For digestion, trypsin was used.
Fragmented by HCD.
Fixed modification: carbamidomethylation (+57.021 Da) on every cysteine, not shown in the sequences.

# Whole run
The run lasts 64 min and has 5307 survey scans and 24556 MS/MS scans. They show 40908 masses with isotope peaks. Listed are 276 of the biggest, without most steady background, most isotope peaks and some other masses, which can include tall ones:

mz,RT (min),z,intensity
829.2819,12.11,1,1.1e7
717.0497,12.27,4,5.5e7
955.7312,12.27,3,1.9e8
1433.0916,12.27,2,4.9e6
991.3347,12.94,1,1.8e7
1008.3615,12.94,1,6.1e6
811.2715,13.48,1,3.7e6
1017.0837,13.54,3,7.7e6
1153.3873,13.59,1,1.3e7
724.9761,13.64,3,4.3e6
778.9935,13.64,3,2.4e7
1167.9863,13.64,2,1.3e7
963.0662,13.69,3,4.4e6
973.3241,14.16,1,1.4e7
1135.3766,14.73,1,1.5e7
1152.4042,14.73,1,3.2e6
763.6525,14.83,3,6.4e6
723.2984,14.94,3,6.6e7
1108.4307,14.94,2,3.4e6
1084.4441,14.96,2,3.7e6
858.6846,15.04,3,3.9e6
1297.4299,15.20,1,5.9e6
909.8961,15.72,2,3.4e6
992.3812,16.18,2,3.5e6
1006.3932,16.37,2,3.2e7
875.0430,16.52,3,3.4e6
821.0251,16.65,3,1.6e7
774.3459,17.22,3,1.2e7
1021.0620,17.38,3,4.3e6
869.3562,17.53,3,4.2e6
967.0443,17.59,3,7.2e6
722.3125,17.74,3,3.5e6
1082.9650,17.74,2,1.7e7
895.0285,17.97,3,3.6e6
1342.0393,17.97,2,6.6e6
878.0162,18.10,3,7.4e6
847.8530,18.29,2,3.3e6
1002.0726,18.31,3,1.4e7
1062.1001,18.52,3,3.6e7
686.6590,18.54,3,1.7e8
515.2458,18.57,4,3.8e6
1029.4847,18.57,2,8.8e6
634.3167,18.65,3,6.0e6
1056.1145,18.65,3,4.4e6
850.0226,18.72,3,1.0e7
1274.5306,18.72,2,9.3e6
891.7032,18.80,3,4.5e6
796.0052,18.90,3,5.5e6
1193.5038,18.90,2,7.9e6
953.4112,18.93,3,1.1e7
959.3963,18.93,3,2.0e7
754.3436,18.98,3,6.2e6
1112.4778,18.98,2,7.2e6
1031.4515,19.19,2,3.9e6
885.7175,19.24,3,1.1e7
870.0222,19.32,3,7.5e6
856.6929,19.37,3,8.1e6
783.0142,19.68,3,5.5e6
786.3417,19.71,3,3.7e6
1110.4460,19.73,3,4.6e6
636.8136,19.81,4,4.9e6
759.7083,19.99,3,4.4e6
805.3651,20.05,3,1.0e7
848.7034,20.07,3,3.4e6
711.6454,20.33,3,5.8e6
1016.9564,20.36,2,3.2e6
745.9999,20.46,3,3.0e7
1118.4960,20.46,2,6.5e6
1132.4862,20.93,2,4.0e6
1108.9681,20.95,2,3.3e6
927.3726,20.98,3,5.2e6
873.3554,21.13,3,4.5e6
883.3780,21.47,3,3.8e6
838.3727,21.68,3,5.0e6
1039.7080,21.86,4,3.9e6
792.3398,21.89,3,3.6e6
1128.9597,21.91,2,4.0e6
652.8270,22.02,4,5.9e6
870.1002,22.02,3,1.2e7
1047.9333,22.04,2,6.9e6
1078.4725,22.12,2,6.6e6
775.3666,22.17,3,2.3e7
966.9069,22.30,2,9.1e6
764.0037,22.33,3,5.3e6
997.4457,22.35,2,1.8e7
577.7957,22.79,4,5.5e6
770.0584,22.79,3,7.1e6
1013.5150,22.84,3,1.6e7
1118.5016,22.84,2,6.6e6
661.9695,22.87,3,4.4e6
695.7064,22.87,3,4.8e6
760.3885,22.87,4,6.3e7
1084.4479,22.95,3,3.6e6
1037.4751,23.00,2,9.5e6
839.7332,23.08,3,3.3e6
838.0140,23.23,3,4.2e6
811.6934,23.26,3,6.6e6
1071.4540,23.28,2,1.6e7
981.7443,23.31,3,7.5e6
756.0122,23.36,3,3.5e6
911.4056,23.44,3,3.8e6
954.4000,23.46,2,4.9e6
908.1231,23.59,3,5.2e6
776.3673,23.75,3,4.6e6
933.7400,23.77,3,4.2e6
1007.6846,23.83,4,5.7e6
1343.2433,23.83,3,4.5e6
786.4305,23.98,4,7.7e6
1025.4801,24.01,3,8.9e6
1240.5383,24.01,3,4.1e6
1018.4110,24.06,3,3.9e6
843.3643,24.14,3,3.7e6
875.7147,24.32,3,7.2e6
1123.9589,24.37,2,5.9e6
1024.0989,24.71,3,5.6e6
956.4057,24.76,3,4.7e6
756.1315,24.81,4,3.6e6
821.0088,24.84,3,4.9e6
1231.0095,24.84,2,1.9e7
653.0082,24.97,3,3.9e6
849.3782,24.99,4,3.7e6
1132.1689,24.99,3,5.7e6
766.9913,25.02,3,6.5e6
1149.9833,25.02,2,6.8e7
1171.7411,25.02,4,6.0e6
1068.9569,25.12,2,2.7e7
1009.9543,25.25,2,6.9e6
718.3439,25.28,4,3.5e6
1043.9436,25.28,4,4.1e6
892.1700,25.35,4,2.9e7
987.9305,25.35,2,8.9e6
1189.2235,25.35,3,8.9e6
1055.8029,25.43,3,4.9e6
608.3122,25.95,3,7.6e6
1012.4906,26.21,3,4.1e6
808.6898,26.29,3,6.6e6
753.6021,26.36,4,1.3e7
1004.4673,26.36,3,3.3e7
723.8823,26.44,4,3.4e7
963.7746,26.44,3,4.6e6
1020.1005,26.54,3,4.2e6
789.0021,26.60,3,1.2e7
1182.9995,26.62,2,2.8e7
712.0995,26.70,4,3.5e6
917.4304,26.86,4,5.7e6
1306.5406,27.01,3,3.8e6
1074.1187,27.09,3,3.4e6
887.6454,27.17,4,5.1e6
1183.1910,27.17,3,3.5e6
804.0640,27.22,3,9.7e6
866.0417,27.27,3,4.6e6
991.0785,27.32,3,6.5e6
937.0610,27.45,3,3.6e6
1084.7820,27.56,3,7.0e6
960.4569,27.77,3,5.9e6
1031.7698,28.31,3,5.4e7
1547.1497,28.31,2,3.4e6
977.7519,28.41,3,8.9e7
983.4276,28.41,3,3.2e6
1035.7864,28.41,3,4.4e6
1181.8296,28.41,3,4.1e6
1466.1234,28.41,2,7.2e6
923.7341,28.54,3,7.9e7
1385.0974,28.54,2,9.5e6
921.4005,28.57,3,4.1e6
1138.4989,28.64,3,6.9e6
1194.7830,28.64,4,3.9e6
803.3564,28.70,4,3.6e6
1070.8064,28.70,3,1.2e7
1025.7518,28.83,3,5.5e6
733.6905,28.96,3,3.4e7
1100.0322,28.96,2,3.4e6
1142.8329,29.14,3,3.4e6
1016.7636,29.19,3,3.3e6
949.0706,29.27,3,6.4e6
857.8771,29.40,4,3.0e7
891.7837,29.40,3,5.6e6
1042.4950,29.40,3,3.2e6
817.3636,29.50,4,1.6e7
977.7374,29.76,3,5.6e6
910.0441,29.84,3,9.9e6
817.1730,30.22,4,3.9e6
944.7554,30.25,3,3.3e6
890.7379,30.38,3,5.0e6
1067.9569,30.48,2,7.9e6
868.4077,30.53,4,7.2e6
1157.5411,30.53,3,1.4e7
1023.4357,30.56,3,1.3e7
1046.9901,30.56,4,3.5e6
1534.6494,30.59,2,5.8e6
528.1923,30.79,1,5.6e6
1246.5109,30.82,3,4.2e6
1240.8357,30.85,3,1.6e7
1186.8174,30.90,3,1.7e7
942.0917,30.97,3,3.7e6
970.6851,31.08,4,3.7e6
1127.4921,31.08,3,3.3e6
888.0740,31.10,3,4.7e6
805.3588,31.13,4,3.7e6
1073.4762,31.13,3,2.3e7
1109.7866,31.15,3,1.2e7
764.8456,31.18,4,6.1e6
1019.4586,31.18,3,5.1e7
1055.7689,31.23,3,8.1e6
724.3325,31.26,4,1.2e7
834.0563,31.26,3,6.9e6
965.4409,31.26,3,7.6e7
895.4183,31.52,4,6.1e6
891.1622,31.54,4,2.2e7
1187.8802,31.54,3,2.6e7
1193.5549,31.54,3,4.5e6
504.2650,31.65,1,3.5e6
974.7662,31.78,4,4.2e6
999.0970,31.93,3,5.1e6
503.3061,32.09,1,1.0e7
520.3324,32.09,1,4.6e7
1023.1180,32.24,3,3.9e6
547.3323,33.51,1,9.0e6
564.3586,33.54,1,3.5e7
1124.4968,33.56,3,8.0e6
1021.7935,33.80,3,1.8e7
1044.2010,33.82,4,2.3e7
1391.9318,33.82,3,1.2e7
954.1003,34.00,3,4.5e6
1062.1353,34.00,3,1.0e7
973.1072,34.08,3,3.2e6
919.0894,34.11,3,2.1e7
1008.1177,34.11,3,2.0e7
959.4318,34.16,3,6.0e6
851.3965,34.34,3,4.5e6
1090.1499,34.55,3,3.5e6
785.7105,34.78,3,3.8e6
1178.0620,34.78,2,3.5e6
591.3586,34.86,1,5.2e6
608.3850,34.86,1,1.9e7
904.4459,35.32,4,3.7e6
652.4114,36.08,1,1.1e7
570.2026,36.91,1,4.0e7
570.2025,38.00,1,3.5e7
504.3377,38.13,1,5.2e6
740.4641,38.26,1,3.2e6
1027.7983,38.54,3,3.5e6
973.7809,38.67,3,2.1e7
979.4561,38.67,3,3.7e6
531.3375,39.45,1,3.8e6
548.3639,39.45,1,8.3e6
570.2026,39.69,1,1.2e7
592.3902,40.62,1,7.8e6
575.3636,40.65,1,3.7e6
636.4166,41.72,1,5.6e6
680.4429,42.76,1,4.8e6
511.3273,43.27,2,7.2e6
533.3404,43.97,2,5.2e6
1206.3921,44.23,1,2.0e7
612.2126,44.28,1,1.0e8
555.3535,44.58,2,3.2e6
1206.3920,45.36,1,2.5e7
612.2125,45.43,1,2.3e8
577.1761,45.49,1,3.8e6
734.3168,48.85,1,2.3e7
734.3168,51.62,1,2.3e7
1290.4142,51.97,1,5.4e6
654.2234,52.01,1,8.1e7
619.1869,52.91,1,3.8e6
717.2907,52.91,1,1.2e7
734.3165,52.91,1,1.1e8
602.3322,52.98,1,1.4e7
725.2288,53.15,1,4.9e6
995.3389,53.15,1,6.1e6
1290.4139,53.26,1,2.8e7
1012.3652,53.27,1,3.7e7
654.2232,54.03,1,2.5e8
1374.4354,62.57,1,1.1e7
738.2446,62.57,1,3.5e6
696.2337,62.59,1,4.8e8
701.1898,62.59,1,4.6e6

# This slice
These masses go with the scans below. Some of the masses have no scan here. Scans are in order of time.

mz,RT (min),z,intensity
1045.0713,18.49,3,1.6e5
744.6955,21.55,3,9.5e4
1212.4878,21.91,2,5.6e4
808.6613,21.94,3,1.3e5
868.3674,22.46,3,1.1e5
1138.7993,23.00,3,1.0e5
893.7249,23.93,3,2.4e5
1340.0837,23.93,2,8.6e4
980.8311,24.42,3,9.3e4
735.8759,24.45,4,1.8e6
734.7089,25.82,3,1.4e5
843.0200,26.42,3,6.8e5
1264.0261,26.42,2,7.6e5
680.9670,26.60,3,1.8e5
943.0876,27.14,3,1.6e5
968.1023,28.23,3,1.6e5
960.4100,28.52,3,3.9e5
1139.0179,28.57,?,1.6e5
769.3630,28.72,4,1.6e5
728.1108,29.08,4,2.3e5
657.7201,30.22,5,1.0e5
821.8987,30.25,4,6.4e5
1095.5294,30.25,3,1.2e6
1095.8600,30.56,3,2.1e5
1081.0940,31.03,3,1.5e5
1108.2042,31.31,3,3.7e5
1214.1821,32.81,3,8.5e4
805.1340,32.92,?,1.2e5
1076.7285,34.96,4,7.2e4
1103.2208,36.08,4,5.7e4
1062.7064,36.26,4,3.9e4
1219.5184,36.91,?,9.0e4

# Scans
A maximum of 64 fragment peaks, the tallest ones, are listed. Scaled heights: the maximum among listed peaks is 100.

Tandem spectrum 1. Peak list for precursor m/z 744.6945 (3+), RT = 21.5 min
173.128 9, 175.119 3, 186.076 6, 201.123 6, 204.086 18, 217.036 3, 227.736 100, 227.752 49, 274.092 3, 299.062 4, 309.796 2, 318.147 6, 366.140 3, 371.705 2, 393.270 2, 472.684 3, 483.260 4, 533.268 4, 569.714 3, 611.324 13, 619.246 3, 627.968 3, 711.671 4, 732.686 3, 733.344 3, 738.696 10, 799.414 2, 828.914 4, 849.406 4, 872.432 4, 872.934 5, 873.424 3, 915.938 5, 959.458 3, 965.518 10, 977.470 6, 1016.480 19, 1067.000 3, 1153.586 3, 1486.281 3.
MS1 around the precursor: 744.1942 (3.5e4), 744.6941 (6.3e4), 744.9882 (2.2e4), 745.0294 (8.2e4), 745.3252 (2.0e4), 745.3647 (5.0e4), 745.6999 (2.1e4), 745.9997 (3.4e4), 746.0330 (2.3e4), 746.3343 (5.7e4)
What it could be:
  VTGGSSSSSSELSTPEKPPNQR	fairly confident, 90%
Fragment matches:
y1	175.119
y5	611.324
y8	965.518
y8(2+)	483.260
y10	1153.586
y15(2+)	828.914
y16(2+)	872.432
y17(2+)	915.938
y18(2+)	959.458
y20(2+)	1016.480
y21(2+)	1067.000
y21(3+)	711.671
b2	201.123
a2	173.128
precursor-H2O(3+)	738.696
y16(2+) 13C	872.934

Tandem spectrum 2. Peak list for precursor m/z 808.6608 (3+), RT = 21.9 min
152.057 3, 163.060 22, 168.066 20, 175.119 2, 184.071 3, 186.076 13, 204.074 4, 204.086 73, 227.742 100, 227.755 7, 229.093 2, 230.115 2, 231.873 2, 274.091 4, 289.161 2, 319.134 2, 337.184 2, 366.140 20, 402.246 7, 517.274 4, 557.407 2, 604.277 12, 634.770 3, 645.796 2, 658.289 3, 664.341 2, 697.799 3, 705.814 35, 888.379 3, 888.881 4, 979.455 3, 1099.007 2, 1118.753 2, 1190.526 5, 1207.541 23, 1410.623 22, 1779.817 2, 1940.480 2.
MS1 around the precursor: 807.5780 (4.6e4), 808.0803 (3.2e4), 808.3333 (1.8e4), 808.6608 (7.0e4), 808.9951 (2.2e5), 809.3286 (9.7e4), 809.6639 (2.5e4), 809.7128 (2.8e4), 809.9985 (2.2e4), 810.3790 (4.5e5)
What it could be:
  N[Glycan:HexNAc2Hex5]NSNNFDLNR	fairly confident, 90%
Fragment matches:
y1	175.119
y2	289.161
y3	402.246
y4	517.274
y5	664.341
y8	979.455
b2	229.093
HexNAc-2H2O oxonium	168.066
HexNAc-H2O oxonium	186.076
HexNAc oxonium	204.086
HexHexNAc oxonium	366.140
Y0(2+)	604.277
Y1(2+)	705.814
Y3(2+)	888.379
Y0	1207.541
Y1	1410.623
Y3(2+) 13C	888.881

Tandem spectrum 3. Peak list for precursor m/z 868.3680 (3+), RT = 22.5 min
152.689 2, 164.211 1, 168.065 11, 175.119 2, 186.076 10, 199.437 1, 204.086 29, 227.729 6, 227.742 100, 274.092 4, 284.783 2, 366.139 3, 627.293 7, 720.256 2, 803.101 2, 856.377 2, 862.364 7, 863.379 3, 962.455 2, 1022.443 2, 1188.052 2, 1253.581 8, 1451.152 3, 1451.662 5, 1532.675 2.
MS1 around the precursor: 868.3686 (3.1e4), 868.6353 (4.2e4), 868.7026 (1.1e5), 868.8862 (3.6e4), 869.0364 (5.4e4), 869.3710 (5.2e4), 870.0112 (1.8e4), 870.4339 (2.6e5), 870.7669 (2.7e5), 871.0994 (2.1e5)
What it could be:
  QTENSTEDADCVPGHVEQNTSER	tentative, 60%
Fragment matches:
y1	175.119
y7	863.379
y8	962.455
y11	1253.581
y11(2+)	627.293
y18(2+)	1022.443
precursor-H2O(3+)	862.364

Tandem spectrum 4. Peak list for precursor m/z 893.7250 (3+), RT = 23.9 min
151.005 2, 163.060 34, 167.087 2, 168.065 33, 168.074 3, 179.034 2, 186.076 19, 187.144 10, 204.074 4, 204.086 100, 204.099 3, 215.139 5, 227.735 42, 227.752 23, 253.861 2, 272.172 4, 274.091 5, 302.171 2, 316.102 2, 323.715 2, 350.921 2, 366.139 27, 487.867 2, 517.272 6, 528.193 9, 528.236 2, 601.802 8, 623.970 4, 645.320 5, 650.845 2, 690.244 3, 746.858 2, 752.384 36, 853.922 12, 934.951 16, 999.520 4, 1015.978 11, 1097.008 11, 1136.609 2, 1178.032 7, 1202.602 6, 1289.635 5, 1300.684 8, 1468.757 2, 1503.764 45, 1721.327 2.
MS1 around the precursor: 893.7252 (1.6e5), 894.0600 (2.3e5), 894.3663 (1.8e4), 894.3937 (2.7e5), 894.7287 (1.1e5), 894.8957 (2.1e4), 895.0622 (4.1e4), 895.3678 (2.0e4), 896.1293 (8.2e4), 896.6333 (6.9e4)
What it could be:
  TLSPTGN[Glycan:HexNAc2Hex6]ISSAPR	fairly confident, 90%
Fragment matches:
y2	272.172
y5	517.272
y10	999.520
b2	215.139
b3	302.171
a2	187.144
HexNAc-2H2O oxonium	168.065
HexNAc-H2O oxonium	186.076
HexNAc oxonium	204.086
HexHexNAc oxonium	366.139
Hex2HexNAc oxonium	528.193
Y0(2+)	650.845
Y1(2+)	752.384
Y2(2+)	853.922
Y3(2+)	934.951
Y4(2+)	1015.978
Y5(2+)	1097.008
Y0	1300.684
Y1	1503.764

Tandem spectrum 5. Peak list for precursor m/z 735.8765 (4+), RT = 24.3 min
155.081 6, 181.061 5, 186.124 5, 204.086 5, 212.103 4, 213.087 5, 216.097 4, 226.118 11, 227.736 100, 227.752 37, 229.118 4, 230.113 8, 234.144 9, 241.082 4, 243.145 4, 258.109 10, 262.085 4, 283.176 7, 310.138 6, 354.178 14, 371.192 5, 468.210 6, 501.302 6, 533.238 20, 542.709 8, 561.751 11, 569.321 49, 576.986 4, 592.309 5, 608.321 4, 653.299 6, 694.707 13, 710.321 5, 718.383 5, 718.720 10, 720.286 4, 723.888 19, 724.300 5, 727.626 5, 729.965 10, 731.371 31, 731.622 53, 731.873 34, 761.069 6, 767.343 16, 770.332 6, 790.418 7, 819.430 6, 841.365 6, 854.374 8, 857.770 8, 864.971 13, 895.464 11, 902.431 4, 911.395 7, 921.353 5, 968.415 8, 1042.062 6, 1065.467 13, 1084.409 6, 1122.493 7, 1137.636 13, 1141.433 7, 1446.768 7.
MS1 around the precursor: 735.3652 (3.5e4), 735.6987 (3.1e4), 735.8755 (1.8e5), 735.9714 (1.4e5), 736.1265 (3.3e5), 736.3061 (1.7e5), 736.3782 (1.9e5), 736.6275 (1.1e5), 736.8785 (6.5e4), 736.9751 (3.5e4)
What it could be:
  QELDSSQAPQQPGKPPDPGRPTQPGLSK	fairly confident, 90%
Fragment matches:
y2	234.144
y5	501.302
y11	1137.636
y11(2+)	569.321
y14	1446.768
y14(2+)	723.888
y17(2+)	864.971
y17(3+)	576.986
y20(3+)	694.707
y21(3+)	718.383
y22(3+)	761.069
b2	258.109
b3	371.192
b17(2+)	902.431
b2-NH3	241.082
b4-H2O	468.210
b7-H2O	770.332
b8-H2O	841.365
a2	230.113
precursor-H2O(4+)	731.371
precursor-NH3(4+)	731.622
internal-PGK	283.176
internal-PPD	310.138
internal-PQQ	354.178
internal-PGKPPD	592.309
y21(3+) 13C	718.720
precursor-NH3(4+) 13C	731.873
Apparently also in the isolation window: NM[Oxidation]GGPYGGGNYGPGGSGGSGGYGGR (3+), giving b2 262.085, y7 653.299, y8 710.321, y9 767.343, y10 854.374, y11 911.395, b10 921.353, y12 968.415, y13 1065.467, b11 1084.409, y14 1122.493, b12 1141.433

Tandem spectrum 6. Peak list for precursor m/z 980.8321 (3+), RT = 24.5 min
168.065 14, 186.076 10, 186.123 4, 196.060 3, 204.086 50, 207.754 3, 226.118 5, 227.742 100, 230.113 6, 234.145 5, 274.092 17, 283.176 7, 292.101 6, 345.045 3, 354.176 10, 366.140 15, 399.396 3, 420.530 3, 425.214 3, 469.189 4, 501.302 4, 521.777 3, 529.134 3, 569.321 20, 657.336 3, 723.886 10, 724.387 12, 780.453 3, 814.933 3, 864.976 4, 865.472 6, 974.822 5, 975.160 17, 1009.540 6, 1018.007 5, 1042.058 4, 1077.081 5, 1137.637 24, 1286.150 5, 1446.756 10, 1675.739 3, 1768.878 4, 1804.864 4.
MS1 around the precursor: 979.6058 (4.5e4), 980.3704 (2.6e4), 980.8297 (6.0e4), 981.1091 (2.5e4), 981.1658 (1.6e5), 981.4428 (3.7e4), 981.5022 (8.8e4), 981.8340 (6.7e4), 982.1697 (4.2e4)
Same neutral mass as scan 5, in a different charge state and at about the same time. The peaks in common include that scan's y2, y5, y11, y11(2+), y14, y14(2+) and y17(2+).
What it could be:
  QELDSSQAPQQPGKPPDPGRPTQPGLSK	tentative, 60%
Fragment matches:
y2	234.145
y5	501.302
y11	1137.637
y11(2+)	569.321
y14	1446.756
y14(2+)	723.886
y17(2+)	864.976
y21(2+)	1077.081
b4-NH3	469.189
a2	230.113
precursor-H2O(3+)	974.822
precursor-NH3(3+)	975.160
internal-PGK	283.176
internal-PQQ	354.176
internal-QAPQ	425.214
y14(2+) 13C	724.387
y17(2+) 13C	865.472

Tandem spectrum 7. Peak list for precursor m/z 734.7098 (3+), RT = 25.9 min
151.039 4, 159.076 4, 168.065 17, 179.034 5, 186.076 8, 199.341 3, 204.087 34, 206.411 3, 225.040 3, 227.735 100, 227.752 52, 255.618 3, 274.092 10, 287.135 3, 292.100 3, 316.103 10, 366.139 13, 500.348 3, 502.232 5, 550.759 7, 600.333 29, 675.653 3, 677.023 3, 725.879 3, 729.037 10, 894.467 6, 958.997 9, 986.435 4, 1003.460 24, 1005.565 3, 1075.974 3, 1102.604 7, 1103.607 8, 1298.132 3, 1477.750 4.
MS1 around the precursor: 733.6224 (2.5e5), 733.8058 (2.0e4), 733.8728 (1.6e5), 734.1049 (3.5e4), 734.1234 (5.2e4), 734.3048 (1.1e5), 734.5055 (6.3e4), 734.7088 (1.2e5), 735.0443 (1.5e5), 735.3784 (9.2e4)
What it could be:
  TGQEYRPGNPPTAAVQTVSTK	fairly confident, 90%
Fragment matches:
y10	1005.565
y11	1102.604
y12(2+)	600.333
b2	159.076
b3	287.135
b9	1003.460
b9(2+)	502.232
b10(2+)	550.759
y15-NH3(2+)	725.879
b9-NH3	986.435
precursor-NH3(3+)	729.037
y11 13C	1103.607

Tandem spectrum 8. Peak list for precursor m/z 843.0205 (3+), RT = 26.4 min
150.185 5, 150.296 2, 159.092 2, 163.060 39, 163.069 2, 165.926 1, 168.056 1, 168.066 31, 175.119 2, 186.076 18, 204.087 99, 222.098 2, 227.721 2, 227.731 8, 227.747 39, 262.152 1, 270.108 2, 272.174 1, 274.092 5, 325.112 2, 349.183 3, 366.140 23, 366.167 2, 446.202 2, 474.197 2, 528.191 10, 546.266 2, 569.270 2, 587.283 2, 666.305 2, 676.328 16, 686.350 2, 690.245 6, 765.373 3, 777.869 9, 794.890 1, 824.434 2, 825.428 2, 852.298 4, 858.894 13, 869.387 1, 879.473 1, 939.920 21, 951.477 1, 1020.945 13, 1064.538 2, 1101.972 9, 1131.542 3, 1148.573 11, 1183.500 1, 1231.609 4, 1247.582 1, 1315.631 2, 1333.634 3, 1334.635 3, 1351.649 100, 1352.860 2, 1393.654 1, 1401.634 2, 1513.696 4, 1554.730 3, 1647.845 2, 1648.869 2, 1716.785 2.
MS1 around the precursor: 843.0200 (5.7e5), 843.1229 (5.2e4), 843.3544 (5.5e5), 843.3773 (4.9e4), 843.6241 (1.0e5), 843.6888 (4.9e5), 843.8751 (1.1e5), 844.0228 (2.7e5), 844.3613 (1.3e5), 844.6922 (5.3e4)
What it could be:
  GTEWLVN[Glycan:HexNAc2Hex6]SSR	fairly confident, 90%
Fragment matches:
y1	175.119
y2	262.152
y3	349.183
b4	474.197
b5	587.283
b6	686.350
y4-NH3	446.202
b3-H2O	270.108
b5-H2O	569.270
HexNAc-2H2O oxonium	168.066
HexNAc-H2O oxonium	186.076
HexNAc oxonium	204.087
HexHexNAc oxonium	366.140
Hex2HexNAc oxonium	528.191
Y1(2+)	676.328
Y2(2+)	777.869
Y3(2+)	858.894
Y4(2+)	939.920
Y5(2+)	1020.945
Y0	1148.573
Y1	1351.649
Y2	1554.730
Y3	1716.785
imm(W)	159.092

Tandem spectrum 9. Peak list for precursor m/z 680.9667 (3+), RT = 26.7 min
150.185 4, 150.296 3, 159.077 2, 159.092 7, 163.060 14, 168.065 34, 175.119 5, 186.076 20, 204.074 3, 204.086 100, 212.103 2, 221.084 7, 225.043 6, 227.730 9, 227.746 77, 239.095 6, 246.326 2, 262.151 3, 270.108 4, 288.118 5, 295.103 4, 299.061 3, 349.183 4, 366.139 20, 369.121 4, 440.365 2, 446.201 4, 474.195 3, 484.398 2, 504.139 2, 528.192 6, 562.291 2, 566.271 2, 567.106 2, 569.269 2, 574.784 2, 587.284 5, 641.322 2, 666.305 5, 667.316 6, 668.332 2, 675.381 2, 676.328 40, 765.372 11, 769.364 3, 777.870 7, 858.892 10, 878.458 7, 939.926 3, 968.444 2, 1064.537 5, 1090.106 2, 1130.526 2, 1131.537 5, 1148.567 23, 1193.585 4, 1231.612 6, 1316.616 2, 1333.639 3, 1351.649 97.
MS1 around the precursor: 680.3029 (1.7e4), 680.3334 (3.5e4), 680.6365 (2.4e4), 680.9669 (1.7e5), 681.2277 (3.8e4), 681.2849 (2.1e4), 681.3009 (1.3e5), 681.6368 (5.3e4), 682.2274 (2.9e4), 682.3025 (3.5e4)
What it could be:
  GTEWLVN[Glycan:HexNAc2Hex3]SSR	fairly confident, 90%
Fragment matches:
y1	175.119
y2	262.151
y3	349.183
y5	562.291
y6	675.381
b2	159.077
b3	288.118
b4	474.195
b5	587.284
y4-NH3	446.201
b3-H2O	270.108
b5-H2O	569.269
b6-H2O	668.332
HexNAc-2H2O oxonium	168.065
HexNAc-H2O oxonium	186.076
HexNAc oxonium	204.086
HexHexNAc oxonium	366.139
Hex2HexNAc oxonium	528.192
Y0(2+)	574.784
Y1(2+)	676.328
Y2(2+)	777.870
Y3(2+)	858.892
Y4(2+)	939.926
Y0	1148.567
Y1	1351.649
imm(W)	159.092

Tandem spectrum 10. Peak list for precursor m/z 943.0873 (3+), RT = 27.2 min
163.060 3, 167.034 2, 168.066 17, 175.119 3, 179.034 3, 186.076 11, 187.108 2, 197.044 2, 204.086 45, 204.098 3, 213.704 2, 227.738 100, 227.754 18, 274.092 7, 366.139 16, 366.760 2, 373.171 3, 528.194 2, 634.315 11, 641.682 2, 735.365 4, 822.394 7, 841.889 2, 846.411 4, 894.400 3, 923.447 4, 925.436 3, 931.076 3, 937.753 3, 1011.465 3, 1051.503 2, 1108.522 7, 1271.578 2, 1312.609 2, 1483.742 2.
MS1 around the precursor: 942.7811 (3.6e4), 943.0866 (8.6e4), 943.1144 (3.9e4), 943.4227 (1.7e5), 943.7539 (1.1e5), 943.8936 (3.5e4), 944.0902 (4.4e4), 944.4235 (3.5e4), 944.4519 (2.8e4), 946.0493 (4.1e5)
What it could be:
  SADVTTSSYVDTQNSYGGATSTPSSTSR	fairly confident, 90%
Fragment matches:
y1	175.119
y6	634.315
y7	735.365
y8	822.394
y9	923.447
y11	1051.503
y12	1108.522
y13	1271.578
b4	373.171
b10	1011.465

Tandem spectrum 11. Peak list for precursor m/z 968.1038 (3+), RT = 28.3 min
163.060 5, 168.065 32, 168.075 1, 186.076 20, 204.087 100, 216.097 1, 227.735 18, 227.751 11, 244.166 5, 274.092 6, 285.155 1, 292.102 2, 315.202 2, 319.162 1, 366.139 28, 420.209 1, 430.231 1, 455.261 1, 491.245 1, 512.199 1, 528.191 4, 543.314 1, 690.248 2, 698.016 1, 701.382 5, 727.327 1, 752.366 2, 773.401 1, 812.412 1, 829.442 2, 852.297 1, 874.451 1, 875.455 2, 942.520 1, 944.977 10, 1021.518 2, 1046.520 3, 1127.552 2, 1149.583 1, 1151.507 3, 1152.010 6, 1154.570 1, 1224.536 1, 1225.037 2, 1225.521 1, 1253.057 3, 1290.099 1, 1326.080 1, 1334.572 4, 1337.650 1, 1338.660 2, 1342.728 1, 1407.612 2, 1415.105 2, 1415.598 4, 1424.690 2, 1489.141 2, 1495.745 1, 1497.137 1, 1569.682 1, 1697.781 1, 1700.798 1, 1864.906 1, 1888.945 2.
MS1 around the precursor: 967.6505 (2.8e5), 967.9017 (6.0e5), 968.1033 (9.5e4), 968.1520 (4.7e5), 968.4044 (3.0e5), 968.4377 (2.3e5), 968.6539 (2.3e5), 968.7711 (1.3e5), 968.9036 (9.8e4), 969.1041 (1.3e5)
What it could be: not identified

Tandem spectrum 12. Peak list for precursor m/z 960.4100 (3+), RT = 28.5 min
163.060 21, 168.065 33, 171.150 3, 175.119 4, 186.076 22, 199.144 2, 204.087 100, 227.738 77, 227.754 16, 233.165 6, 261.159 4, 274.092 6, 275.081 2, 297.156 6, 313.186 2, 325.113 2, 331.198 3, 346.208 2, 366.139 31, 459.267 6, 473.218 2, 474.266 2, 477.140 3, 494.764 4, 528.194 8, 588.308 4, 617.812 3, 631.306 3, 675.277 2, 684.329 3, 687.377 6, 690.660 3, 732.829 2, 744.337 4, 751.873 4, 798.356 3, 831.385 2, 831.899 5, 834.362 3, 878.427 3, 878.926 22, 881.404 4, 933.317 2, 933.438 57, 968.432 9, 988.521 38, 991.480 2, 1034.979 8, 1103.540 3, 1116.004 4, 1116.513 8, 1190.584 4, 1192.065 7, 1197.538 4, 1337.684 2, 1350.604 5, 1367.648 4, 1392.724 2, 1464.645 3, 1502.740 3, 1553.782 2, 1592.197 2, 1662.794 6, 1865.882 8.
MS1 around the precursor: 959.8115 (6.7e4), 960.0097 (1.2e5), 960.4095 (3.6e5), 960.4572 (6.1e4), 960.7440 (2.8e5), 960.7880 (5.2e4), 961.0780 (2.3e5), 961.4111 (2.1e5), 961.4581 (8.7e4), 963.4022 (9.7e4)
What it could be:
  VVNCSDPGFVENAVR plus an N-glycan near 1216 Da; its composition is open	fairly confident, 90%
Fragment matches:
y1	175.119
y4	459.267
y5	588.308
y6	687.377
y9	988.521
y9(2+)	494.764
y10	1103.540
y11	1190.584
y12	1350.604
y13	1464.645
y13(2+)	732.829
b2	199.144
b3	313.186
b4	473.218
b6	675.277
a2	171.150
HexNAc-2H2O oxonium	168.065
HexNAc-H2O oxonium	186.076
HexNAc oxonium	204.087
HexHexNAc oxonium	366.139
Hex2HexNAc oxonium	528.194
Y3(3+)	744.337
Y4(3+)	798.356
Y0(2+)	831.899
Y1(2+)	933.438
Y2(2+)	1034.979
Y3(2+)	1116.004
Y0	1662.794
Y1	1865.882
internal-NC	275.081
internal-NCSD	477.140
Y3(2+) 13C	1116.513

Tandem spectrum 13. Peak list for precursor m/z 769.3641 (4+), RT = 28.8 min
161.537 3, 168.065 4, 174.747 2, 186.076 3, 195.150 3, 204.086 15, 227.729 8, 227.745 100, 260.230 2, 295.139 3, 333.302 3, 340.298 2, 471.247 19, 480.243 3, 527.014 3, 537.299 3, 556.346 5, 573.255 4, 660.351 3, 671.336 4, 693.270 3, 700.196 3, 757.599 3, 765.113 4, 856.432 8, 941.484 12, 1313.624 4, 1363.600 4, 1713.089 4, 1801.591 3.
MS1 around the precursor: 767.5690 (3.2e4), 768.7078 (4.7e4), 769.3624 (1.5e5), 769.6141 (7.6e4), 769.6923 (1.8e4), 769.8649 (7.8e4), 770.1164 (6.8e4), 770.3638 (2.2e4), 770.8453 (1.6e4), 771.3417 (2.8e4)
What it could be:
  ATQSPSVSSSSSGAEPSTLGGGGGSPGACPALGAK	tentative, 60%
Fragment matches:
y6	556.346
y10	941.484
y10(2+)	471.247
y16	1313.624
y20(2+)	856.432
b7	671.336
b15	1363.600
precursor-NH3(4+)	765.113

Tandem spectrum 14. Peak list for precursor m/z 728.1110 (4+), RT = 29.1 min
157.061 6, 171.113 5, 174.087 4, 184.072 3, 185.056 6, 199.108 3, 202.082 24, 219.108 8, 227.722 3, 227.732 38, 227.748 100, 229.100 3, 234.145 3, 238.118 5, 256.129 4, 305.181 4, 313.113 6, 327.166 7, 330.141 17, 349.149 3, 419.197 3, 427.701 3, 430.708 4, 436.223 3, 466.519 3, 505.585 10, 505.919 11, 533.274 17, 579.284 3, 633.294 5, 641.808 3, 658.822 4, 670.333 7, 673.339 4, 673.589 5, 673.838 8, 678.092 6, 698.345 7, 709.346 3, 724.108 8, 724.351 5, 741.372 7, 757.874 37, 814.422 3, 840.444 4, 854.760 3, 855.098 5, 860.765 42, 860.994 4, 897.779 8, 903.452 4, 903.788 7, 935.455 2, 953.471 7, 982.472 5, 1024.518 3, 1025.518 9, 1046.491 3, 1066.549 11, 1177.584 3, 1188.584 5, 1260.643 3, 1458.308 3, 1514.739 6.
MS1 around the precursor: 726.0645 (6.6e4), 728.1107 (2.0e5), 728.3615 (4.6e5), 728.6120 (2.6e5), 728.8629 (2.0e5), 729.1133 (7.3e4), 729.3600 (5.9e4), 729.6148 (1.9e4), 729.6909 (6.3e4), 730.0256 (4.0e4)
What it could be:
  SNQPSSAVHSSTVIPTGAYGQVAHPMASK	confident, 99%
Fragment matches:
y2	234.145
y3	305.181
y4	436.223
y5	533.274
y6	670.333
y7	741.372
y8	840.444
y10	1025.518
y11	1188.584
y13(2+)	658.822
y14(2+)	709.346
y15	1514.739
y15(2+)	757.874
y15(3+)	505.585
y16(2+)	814.422
y26(3+)	860.765
y27(3+)	903.452
b2	202.082
b3	330.141
b13(2+)	641.808
b14(2+)	698.345
y4-NH3	419.197
b2-H2O	184.072
b2-NH3	185.056
b3-NH3	313.113
b13-NH3(2+)	633.294
a2	174.087
internal-AV	171.113
internal-PT	199.108
internal-PM	229.100
internal-PTG-H2O	238.118
internal-PTG	256.129
internal-PTGA	327.166
internal-YGQ	349.149
internal-PSSAVH	579.284
y15(3+) 13C	505.919
y27(3+) 13C	903.788

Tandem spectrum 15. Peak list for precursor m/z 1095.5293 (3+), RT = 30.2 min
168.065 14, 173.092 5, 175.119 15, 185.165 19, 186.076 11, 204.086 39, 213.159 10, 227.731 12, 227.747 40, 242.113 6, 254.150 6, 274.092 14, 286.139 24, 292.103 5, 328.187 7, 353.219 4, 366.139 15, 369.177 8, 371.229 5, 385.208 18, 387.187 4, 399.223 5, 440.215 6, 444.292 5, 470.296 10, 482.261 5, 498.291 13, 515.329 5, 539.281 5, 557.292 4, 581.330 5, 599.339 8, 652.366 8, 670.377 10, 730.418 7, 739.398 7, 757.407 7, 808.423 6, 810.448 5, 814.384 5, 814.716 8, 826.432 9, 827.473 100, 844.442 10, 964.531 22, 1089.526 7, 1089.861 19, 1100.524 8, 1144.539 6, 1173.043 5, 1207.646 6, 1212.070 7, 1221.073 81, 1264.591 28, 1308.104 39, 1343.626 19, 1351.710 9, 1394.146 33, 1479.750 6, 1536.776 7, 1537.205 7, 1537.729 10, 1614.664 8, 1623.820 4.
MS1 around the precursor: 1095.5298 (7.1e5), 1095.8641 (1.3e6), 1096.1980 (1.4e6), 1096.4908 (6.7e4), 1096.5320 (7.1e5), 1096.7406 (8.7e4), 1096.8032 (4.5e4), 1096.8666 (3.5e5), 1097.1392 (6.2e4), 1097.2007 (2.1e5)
What it could be:
  VLDGLTASSPGSGSSSGSNSGGAGSGSVHPGGTAGVLR	confident, 99%
Fragment matches:
y1	175.119
y4	444.292
y5	515.329
y8	730.418
y9	827.473
y10	964.531
y13	1207.646
y15	1351.710
y17	1479.750
y18	1536.776
y19	1623.820
y26(2+)	1100.524
y29(2+)	1221.073
y30(2+)	1264.591
y31(2+)	1308.104
y32(2+)	1343.626
y33(2+)	1394.146
b2	213.159
b3	328.187
b4	385.208
b5	498.291
b6	599.339
b7	670.377
b8	757.407
b9	844.442
y9-NH3	810.448
y29-H2O(2+)	1212.070
b6-H2O	581.330
b7-H2O	652.366
b8-H2O	739.398
b9-H2O	826.432
a2	185.165
a5	470.296
precursor-H2O(3+)	1089.526
precursor-NH3(3+)	1089.861
internal-TA	173.092
internal-SPG	242.113
internal-LDG	286.139
internal-DGLT	387.187
internal-LDGL	399.223

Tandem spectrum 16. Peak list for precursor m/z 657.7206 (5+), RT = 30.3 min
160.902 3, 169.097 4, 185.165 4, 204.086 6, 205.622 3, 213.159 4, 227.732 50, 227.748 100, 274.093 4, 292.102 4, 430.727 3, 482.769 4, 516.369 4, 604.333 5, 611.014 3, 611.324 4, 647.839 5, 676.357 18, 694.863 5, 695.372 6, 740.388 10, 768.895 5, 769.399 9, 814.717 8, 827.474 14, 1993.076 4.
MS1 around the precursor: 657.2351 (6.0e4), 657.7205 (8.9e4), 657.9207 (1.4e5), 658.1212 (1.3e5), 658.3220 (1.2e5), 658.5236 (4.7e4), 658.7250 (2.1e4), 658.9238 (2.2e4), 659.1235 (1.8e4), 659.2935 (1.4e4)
What it could be:
  VLDGLTASSPGSGSSSGSNSGGAGSGSVHPGGTAGVLR	tentative, 60%
Fragment matches:
y9	827.474
y10(2+)	482.769
y13(2+)	604.333
y14(2+)	647.839
y15(2+)	676.357
y17(2+)	740.388
y18(2+)	768.895
b2	213.159
a2	185.165
y18(2+) 13C	769.399

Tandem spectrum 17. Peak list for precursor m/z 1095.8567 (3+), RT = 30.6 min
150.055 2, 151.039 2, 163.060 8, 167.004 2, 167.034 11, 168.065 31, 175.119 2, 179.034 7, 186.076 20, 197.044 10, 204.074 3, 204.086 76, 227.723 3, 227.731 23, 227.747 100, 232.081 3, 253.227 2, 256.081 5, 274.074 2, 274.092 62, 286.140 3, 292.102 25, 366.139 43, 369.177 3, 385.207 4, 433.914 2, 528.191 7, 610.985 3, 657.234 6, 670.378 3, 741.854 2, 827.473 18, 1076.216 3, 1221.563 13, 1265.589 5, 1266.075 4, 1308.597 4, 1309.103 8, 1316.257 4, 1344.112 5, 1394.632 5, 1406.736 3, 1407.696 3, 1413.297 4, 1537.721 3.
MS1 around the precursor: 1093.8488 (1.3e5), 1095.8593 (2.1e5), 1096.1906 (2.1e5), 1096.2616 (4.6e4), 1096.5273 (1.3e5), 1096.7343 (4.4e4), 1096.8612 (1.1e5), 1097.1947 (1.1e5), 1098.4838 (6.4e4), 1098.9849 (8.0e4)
What it could be:
  VLDGLTASSPGSGSSSGSN[Deamidated]SGGAGSGSVHPGGTAGVLR	tentative, 40%
Fragment matches:
y1	175.119
y9	827.473
y29(2+)	1221.563
y31(2+)	1308.597
y32(2+)	1344.112
y33(2+)	1394.632
b4	385.207
b7	670.378
y31(2+) 13C	1309.103

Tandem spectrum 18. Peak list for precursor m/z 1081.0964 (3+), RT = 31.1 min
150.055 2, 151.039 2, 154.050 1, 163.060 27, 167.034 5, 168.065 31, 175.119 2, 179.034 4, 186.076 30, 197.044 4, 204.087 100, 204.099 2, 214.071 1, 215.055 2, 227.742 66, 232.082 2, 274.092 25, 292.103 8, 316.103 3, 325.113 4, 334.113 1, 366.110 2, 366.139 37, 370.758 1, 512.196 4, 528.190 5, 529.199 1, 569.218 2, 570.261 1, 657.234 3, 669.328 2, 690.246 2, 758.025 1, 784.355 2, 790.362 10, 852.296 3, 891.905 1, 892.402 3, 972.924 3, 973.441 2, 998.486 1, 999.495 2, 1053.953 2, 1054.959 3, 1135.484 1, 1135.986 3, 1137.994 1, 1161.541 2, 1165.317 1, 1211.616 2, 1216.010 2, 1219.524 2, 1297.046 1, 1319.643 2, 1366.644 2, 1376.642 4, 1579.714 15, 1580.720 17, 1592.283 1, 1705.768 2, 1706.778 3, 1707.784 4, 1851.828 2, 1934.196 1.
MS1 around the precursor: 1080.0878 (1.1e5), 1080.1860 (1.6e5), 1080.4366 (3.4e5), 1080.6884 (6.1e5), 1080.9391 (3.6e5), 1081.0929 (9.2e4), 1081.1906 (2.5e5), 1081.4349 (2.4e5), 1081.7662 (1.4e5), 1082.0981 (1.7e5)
What it could be:
  TNYTIDVYEMK carrying about 1865 Da of N-glycan of unsettled composition	fairly confident, 90%
Fragment matches:
y3(2+)	204.099
y4	570.261
y5	669.328
y6	784.355
y8	998.486
y9	1161.541
b7-NH3	790.362
HexNAc-2H2O oxonium	168.065
HexNAc-H2O oxonium	186.076
HexNAc oxonium	204.087
HexHexNAc oxonium	366.139
Hex2HexNAc oxonium	528.190
Y2(2+)	891.905
Y3(2+)	972.924
Y4(2+)	1053.953
Y0	1376.642
Y1	1579.714
Y2(2+) 13C	892.402
Y1 13C	1580.720

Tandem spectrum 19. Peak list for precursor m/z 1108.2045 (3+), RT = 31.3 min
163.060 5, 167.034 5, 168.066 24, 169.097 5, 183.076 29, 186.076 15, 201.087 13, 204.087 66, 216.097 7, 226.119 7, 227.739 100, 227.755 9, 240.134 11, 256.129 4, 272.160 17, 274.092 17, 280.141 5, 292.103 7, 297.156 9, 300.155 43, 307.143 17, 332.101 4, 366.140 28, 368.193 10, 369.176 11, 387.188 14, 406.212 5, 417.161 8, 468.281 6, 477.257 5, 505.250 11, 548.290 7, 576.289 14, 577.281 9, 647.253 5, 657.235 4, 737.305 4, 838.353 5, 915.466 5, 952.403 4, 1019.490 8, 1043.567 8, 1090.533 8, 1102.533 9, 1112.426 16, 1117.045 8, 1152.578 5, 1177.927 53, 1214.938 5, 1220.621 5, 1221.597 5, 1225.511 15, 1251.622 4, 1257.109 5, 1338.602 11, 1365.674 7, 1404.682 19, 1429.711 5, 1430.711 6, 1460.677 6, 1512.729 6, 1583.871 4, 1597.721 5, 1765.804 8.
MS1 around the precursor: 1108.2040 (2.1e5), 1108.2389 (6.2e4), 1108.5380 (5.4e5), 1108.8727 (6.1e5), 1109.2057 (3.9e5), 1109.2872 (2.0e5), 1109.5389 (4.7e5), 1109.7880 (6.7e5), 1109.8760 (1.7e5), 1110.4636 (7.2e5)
What it could be:
  [Acetyl]-SAVSQPQAAHAPLEKPASTAILCNTCGNVCK	confident, 99%
Fragment matches:
y2	307.143
y3	406.212
y5	577.281
y6	737.305
y7	838.353
y8	952.403
y9	1112.426
y10	1225.511
y11	1338.602
y14	1597.721
y16	1765.804
y20(2+)	1117.045
y26(2+)	1404.682
b2	201.087
b3	300.155
b4	387.188
b10	1019.490
b11	1090.533
b14	1429.711
b2-H2O	183.076
b4-H2O	369.176
a3	272.160
precursor-NH3(3+)	1102.533
internal-PAS	256.129
internal-AAH	280.141
internal-PQA	297.156
internal-CGN	332.101
internal-PQAA	368.193
internal-PLEK	468.281
internal-PQAAH	505.250
internal-PQAAHA	576.289
b14 13C	1430.711

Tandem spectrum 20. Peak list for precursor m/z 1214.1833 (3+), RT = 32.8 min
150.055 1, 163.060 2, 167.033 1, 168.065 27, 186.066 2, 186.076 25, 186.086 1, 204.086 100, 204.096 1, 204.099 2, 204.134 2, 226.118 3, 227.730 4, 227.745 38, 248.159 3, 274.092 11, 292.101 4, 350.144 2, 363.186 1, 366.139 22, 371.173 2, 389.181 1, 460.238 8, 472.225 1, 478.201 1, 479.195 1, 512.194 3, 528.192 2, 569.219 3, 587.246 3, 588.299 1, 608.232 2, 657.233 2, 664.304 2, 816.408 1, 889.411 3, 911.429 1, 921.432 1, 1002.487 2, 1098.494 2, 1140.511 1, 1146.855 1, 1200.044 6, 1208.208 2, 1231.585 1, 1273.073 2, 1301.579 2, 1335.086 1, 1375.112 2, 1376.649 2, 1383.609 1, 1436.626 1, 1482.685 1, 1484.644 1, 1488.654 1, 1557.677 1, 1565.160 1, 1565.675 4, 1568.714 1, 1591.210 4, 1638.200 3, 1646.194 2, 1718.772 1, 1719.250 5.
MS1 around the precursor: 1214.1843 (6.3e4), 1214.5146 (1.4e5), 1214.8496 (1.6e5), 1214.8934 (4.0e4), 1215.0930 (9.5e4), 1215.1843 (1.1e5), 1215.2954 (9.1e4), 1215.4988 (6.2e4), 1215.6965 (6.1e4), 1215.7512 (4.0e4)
What it could be:
  CPLTDPQVSNYSLIECDGK, glycosylated (about 1445 Da of glycan, composition uncertain)	fairly confident, 90%
Fragment matches:
y2	204.134
y4	479.195
y5	608.232
y8	921.432
b3	371.173
b4	472.225
b5	587.246
b8	911.429
HexNAc-2H2O oxonium	168.065
HexNAc-H2O oxonium	186.076
HexNAc oxonium	204.086
HexHexNAc oxonium	366.139
HexHexNAcFuc oxonium	512.194
Hex2HexNAc oxonium	528.192
Y0(2+)	1098.494
Y1(2+)	1200.044
Y1+Fuc(2+)	1273.073
Y2(2+)	1301.579
internal-PQ	226.118

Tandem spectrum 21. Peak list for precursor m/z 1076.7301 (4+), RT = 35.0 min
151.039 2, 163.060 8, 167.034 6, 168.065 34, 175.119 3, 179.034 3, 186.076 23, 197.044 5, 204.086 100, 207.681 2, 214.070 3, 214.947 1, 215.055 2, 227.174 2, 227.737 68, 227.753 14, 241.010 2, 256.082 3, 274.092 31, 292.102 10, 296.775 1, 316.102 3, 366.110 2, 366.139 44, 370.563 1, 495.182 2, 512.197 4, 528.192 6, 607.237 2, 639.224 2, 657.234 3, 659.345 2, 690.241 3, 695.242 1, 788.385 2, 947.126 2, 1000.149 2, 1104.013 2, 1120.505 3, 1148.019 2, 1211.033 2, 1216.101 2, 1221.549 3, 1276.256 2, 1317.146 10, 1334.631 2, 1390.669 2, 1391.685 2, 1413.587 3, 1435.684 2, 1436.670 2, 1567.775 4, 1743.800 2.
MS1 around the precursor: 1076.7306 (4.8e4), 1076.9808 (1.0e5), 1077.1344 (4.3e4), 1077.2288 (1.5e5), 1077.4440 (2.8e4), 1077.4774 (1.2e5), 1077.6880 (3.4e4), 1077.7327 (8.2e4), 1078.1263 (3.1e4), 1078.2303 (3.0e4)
What it could be:
  IIISPEENVTLTCTAENQLER plus an N-glycan near 1874 Da; its composition is open	fairly confident, 90%
Fragment matches:
y1	175.119
y5	659.345
y6	788.385
y9	1120.505
y10	1221.549
y11	1334.631
y12	1435.684
b2	227.174
HexNAc-2H2O oxonium	168.065
HexNAc-H2O oxonium	186.076
HexNAc oxonium	204.086
HexHexNAc oxonium	366.139
HexHexNAcFuc oxonium	512.197
Hex2HexNAc oxonium	528.192
Y3(3+)	1000.149
Y1(2+)	1317.146

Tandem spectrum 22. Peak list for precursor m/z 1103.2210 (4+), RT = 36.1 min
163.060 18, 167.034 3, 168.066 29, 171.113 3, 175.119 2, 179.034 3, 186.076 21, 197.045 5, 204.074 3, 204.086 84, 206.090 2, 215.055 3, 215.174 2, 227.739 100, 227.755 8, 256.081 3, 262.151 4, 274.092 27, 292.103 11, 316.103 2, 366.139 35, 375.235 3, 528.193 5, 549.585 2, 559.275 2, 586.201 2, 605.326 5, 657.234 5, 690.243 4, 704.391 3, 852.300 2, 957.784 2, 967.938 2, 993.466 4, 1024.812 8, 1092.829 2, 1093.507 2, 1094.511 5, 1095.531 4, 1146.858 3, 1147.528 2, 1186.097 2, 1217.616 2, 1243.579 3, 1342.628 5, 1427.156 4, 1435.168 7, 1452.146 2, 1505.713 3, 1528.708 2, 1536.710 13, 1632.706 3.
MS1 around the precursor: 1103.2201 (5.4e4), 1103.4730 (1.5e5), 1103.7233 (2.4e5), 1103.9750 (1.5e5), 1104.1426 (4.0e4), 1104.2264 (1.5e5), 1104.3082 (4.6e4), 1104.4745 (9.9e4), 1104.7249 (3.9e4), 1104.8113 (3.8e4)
What it could be:
  GIASLTM[Oxidation]DTHEAVVGNYTCEVTELSR with an N-glycan of about 1541 Da, composition not settled	fairly confident, 90%
Fragment matches:
y1	175.119
y2	262.151
y3	375.235
y5	605.326
y6	704.391
y8	993.466
y9	1094.511
b2	171.113
b13	1342.628
HexNAc-2H2O oxonium	168.066
HexNAc-H2O oxonium	186.076
HexNAc oxonium	204.086
HexHexNAc oxonium	366.139
Hex2HexNAc oxonium	528.193
Y1(3+)	1024.812
Y0(2+)	1435.168
Y1(2+)	1536.710

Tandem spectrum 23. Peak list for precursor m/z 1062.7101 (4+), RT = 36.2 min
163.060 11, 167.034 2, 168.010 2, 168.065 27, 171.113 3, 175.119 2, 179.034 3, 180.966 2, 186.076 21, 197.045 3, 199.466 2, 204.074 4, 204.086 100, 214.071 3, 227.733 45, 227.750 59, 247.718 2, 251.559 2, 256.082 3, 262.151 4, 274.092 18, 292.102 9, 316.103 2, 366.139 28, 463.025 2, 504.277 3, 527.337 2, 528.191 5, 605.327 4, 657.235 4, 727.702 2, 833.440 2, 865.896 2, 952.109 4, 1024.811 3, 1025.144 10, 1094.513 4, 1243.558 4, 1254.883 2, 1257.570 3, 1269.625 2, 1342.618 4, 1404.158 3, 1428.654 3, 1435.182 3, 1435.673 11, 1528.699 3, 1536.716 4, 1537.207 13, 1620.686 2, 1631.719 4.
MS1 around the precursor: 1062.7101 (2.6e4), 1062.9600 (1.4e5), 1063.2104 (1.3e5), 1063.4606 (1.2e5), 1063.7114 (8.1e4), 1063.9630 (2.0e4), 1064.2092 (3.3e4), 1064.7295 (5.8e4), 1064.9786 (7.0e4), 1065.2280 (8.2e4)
What it could be:
  GIASLTM[Oxidation]DTHEAVVGNYTCEVTELSR carrying about 1378 Da of N-glycan of unsettled composition	fairly confident, 90%
Fragment matches:
y1	175.119
y2	262.151
y4	504.277
y5	605.327
y7	833.440
y9	1094.513
y10	1257.570
y12	1428.654
b2	171.113
b12	1243.558
b13	1342.618
HexNAc-2H2O oxonium	168.065
HexNAc-H2O oxonium	186.076
HexNAc oxonium	204.086
HexHexNAc oxonium	366.139
Hex2HexNAc oxonium	528.191
Y1(3+)	1024.811
Y0(2+)	1435.182
Y1(2+)	1536.716
Y1(3+) 13C	1025.144
Y1(2+) 13C	1537.207

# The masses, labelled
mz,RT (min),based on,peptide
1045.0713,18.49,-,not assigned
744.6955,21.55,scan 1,VTGGSSSSSSELSTPEKPPNQR
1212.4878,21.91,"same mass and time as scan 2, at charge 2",N[Glycan:HexNAc2Hex5]NSNNFDLNR
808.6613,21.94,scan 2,N[Glycan:HexNAc2Hex5]NSNNFDLNR
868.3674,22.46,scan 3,QTENSTEDADCVPGHVEQNTSER (uncertain)
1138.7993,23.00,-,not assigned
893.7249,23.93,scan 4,TLSPTGN[Glycan:HexNAc2Hex6]ISSAPR
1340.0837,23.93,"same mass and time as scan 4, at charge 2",TLSPTGN[Glycan:HexNAc2Hex6]ISSAPR
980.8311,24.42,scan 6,QELDSSQAPQQPGKPPDPGRPTQPGLSK (uncertain)
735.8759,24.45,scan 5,QELDSSQAPQQPGKPPDPGRPTQPGLSK
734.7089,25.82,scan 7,TGQEYRPGNPPTAAVQTVSTK
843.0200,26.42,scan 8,GTEWLVN[Glycan:HexNAc2Hex6]SSR
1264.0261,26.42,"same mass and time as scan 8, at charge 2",GTEWLVN[Glycan:HexNAc2Hex6]SSR
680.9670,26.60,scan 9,GTEWLVN[Glycan:HexNAc2Hex3]SSR
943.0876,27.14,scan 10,SADVTTSSYVDTQNSYGGATSTPSSTSR
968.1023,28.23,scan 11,not assigned
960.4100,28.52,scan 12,"VVNCSDPGFVENAVR, glycosylated (about 1216 Da of glycan, composition uncertain)"
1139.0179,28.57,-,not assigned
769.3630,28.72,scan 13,ATQSPSVSSSSSGAEPSTLGGGGGSPGACPALGAK (uncertain)
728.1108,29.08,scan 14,SNQPSSAVHSSTVIPTGAYGQVAHPMASK
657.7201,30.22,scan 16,VLDGLTASSPGSGSSSGSNSGGAGSGSVHPGGTAGVLR (uncertain)
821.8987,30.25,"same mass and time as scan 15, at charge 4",VLDGLTASSPGSGSSSGSNSGGAGSGSVHPGGTAGVLR
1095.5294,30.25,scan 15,VLDGLTASSPGSGSSSGSNSGGAGSGSVHPGGTAGVLR
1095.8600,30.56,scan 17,VLDGLTASSPGSGSSSGSN[Deamidated]SGGAGSGSVHPGGTAGVLR (only a guess)
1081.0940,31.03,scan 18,"TNYTIDVYEMK, glycosylated (about 1865 Da of glycan, composition uncertain)"
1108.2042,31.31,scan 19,[Acetyl]-SAVSQPQAAHAPLEKPASTAILCNTCGNVCK
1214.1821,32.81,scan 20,CPLTDPQVSNYSLIECDGK plus an N-glycan near 1445 Da; its composition is open
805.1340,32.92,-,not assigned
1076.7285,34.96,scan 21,IIISPEENVTLTCTAENQLER plus an N-glycan near 1874 Da; its composition is open
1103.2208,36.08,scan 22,"GIASLTM[Oxidation]DTHEAVVGNYTCEVTELSR with an N-glycan of about 1541 Da, composition not settled"
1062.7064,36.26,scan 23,"GIASLTM[Oxidation]DTHEAVVGNYTCEVTELSR with an N-glycan of about 1378 Da, composition not settled"
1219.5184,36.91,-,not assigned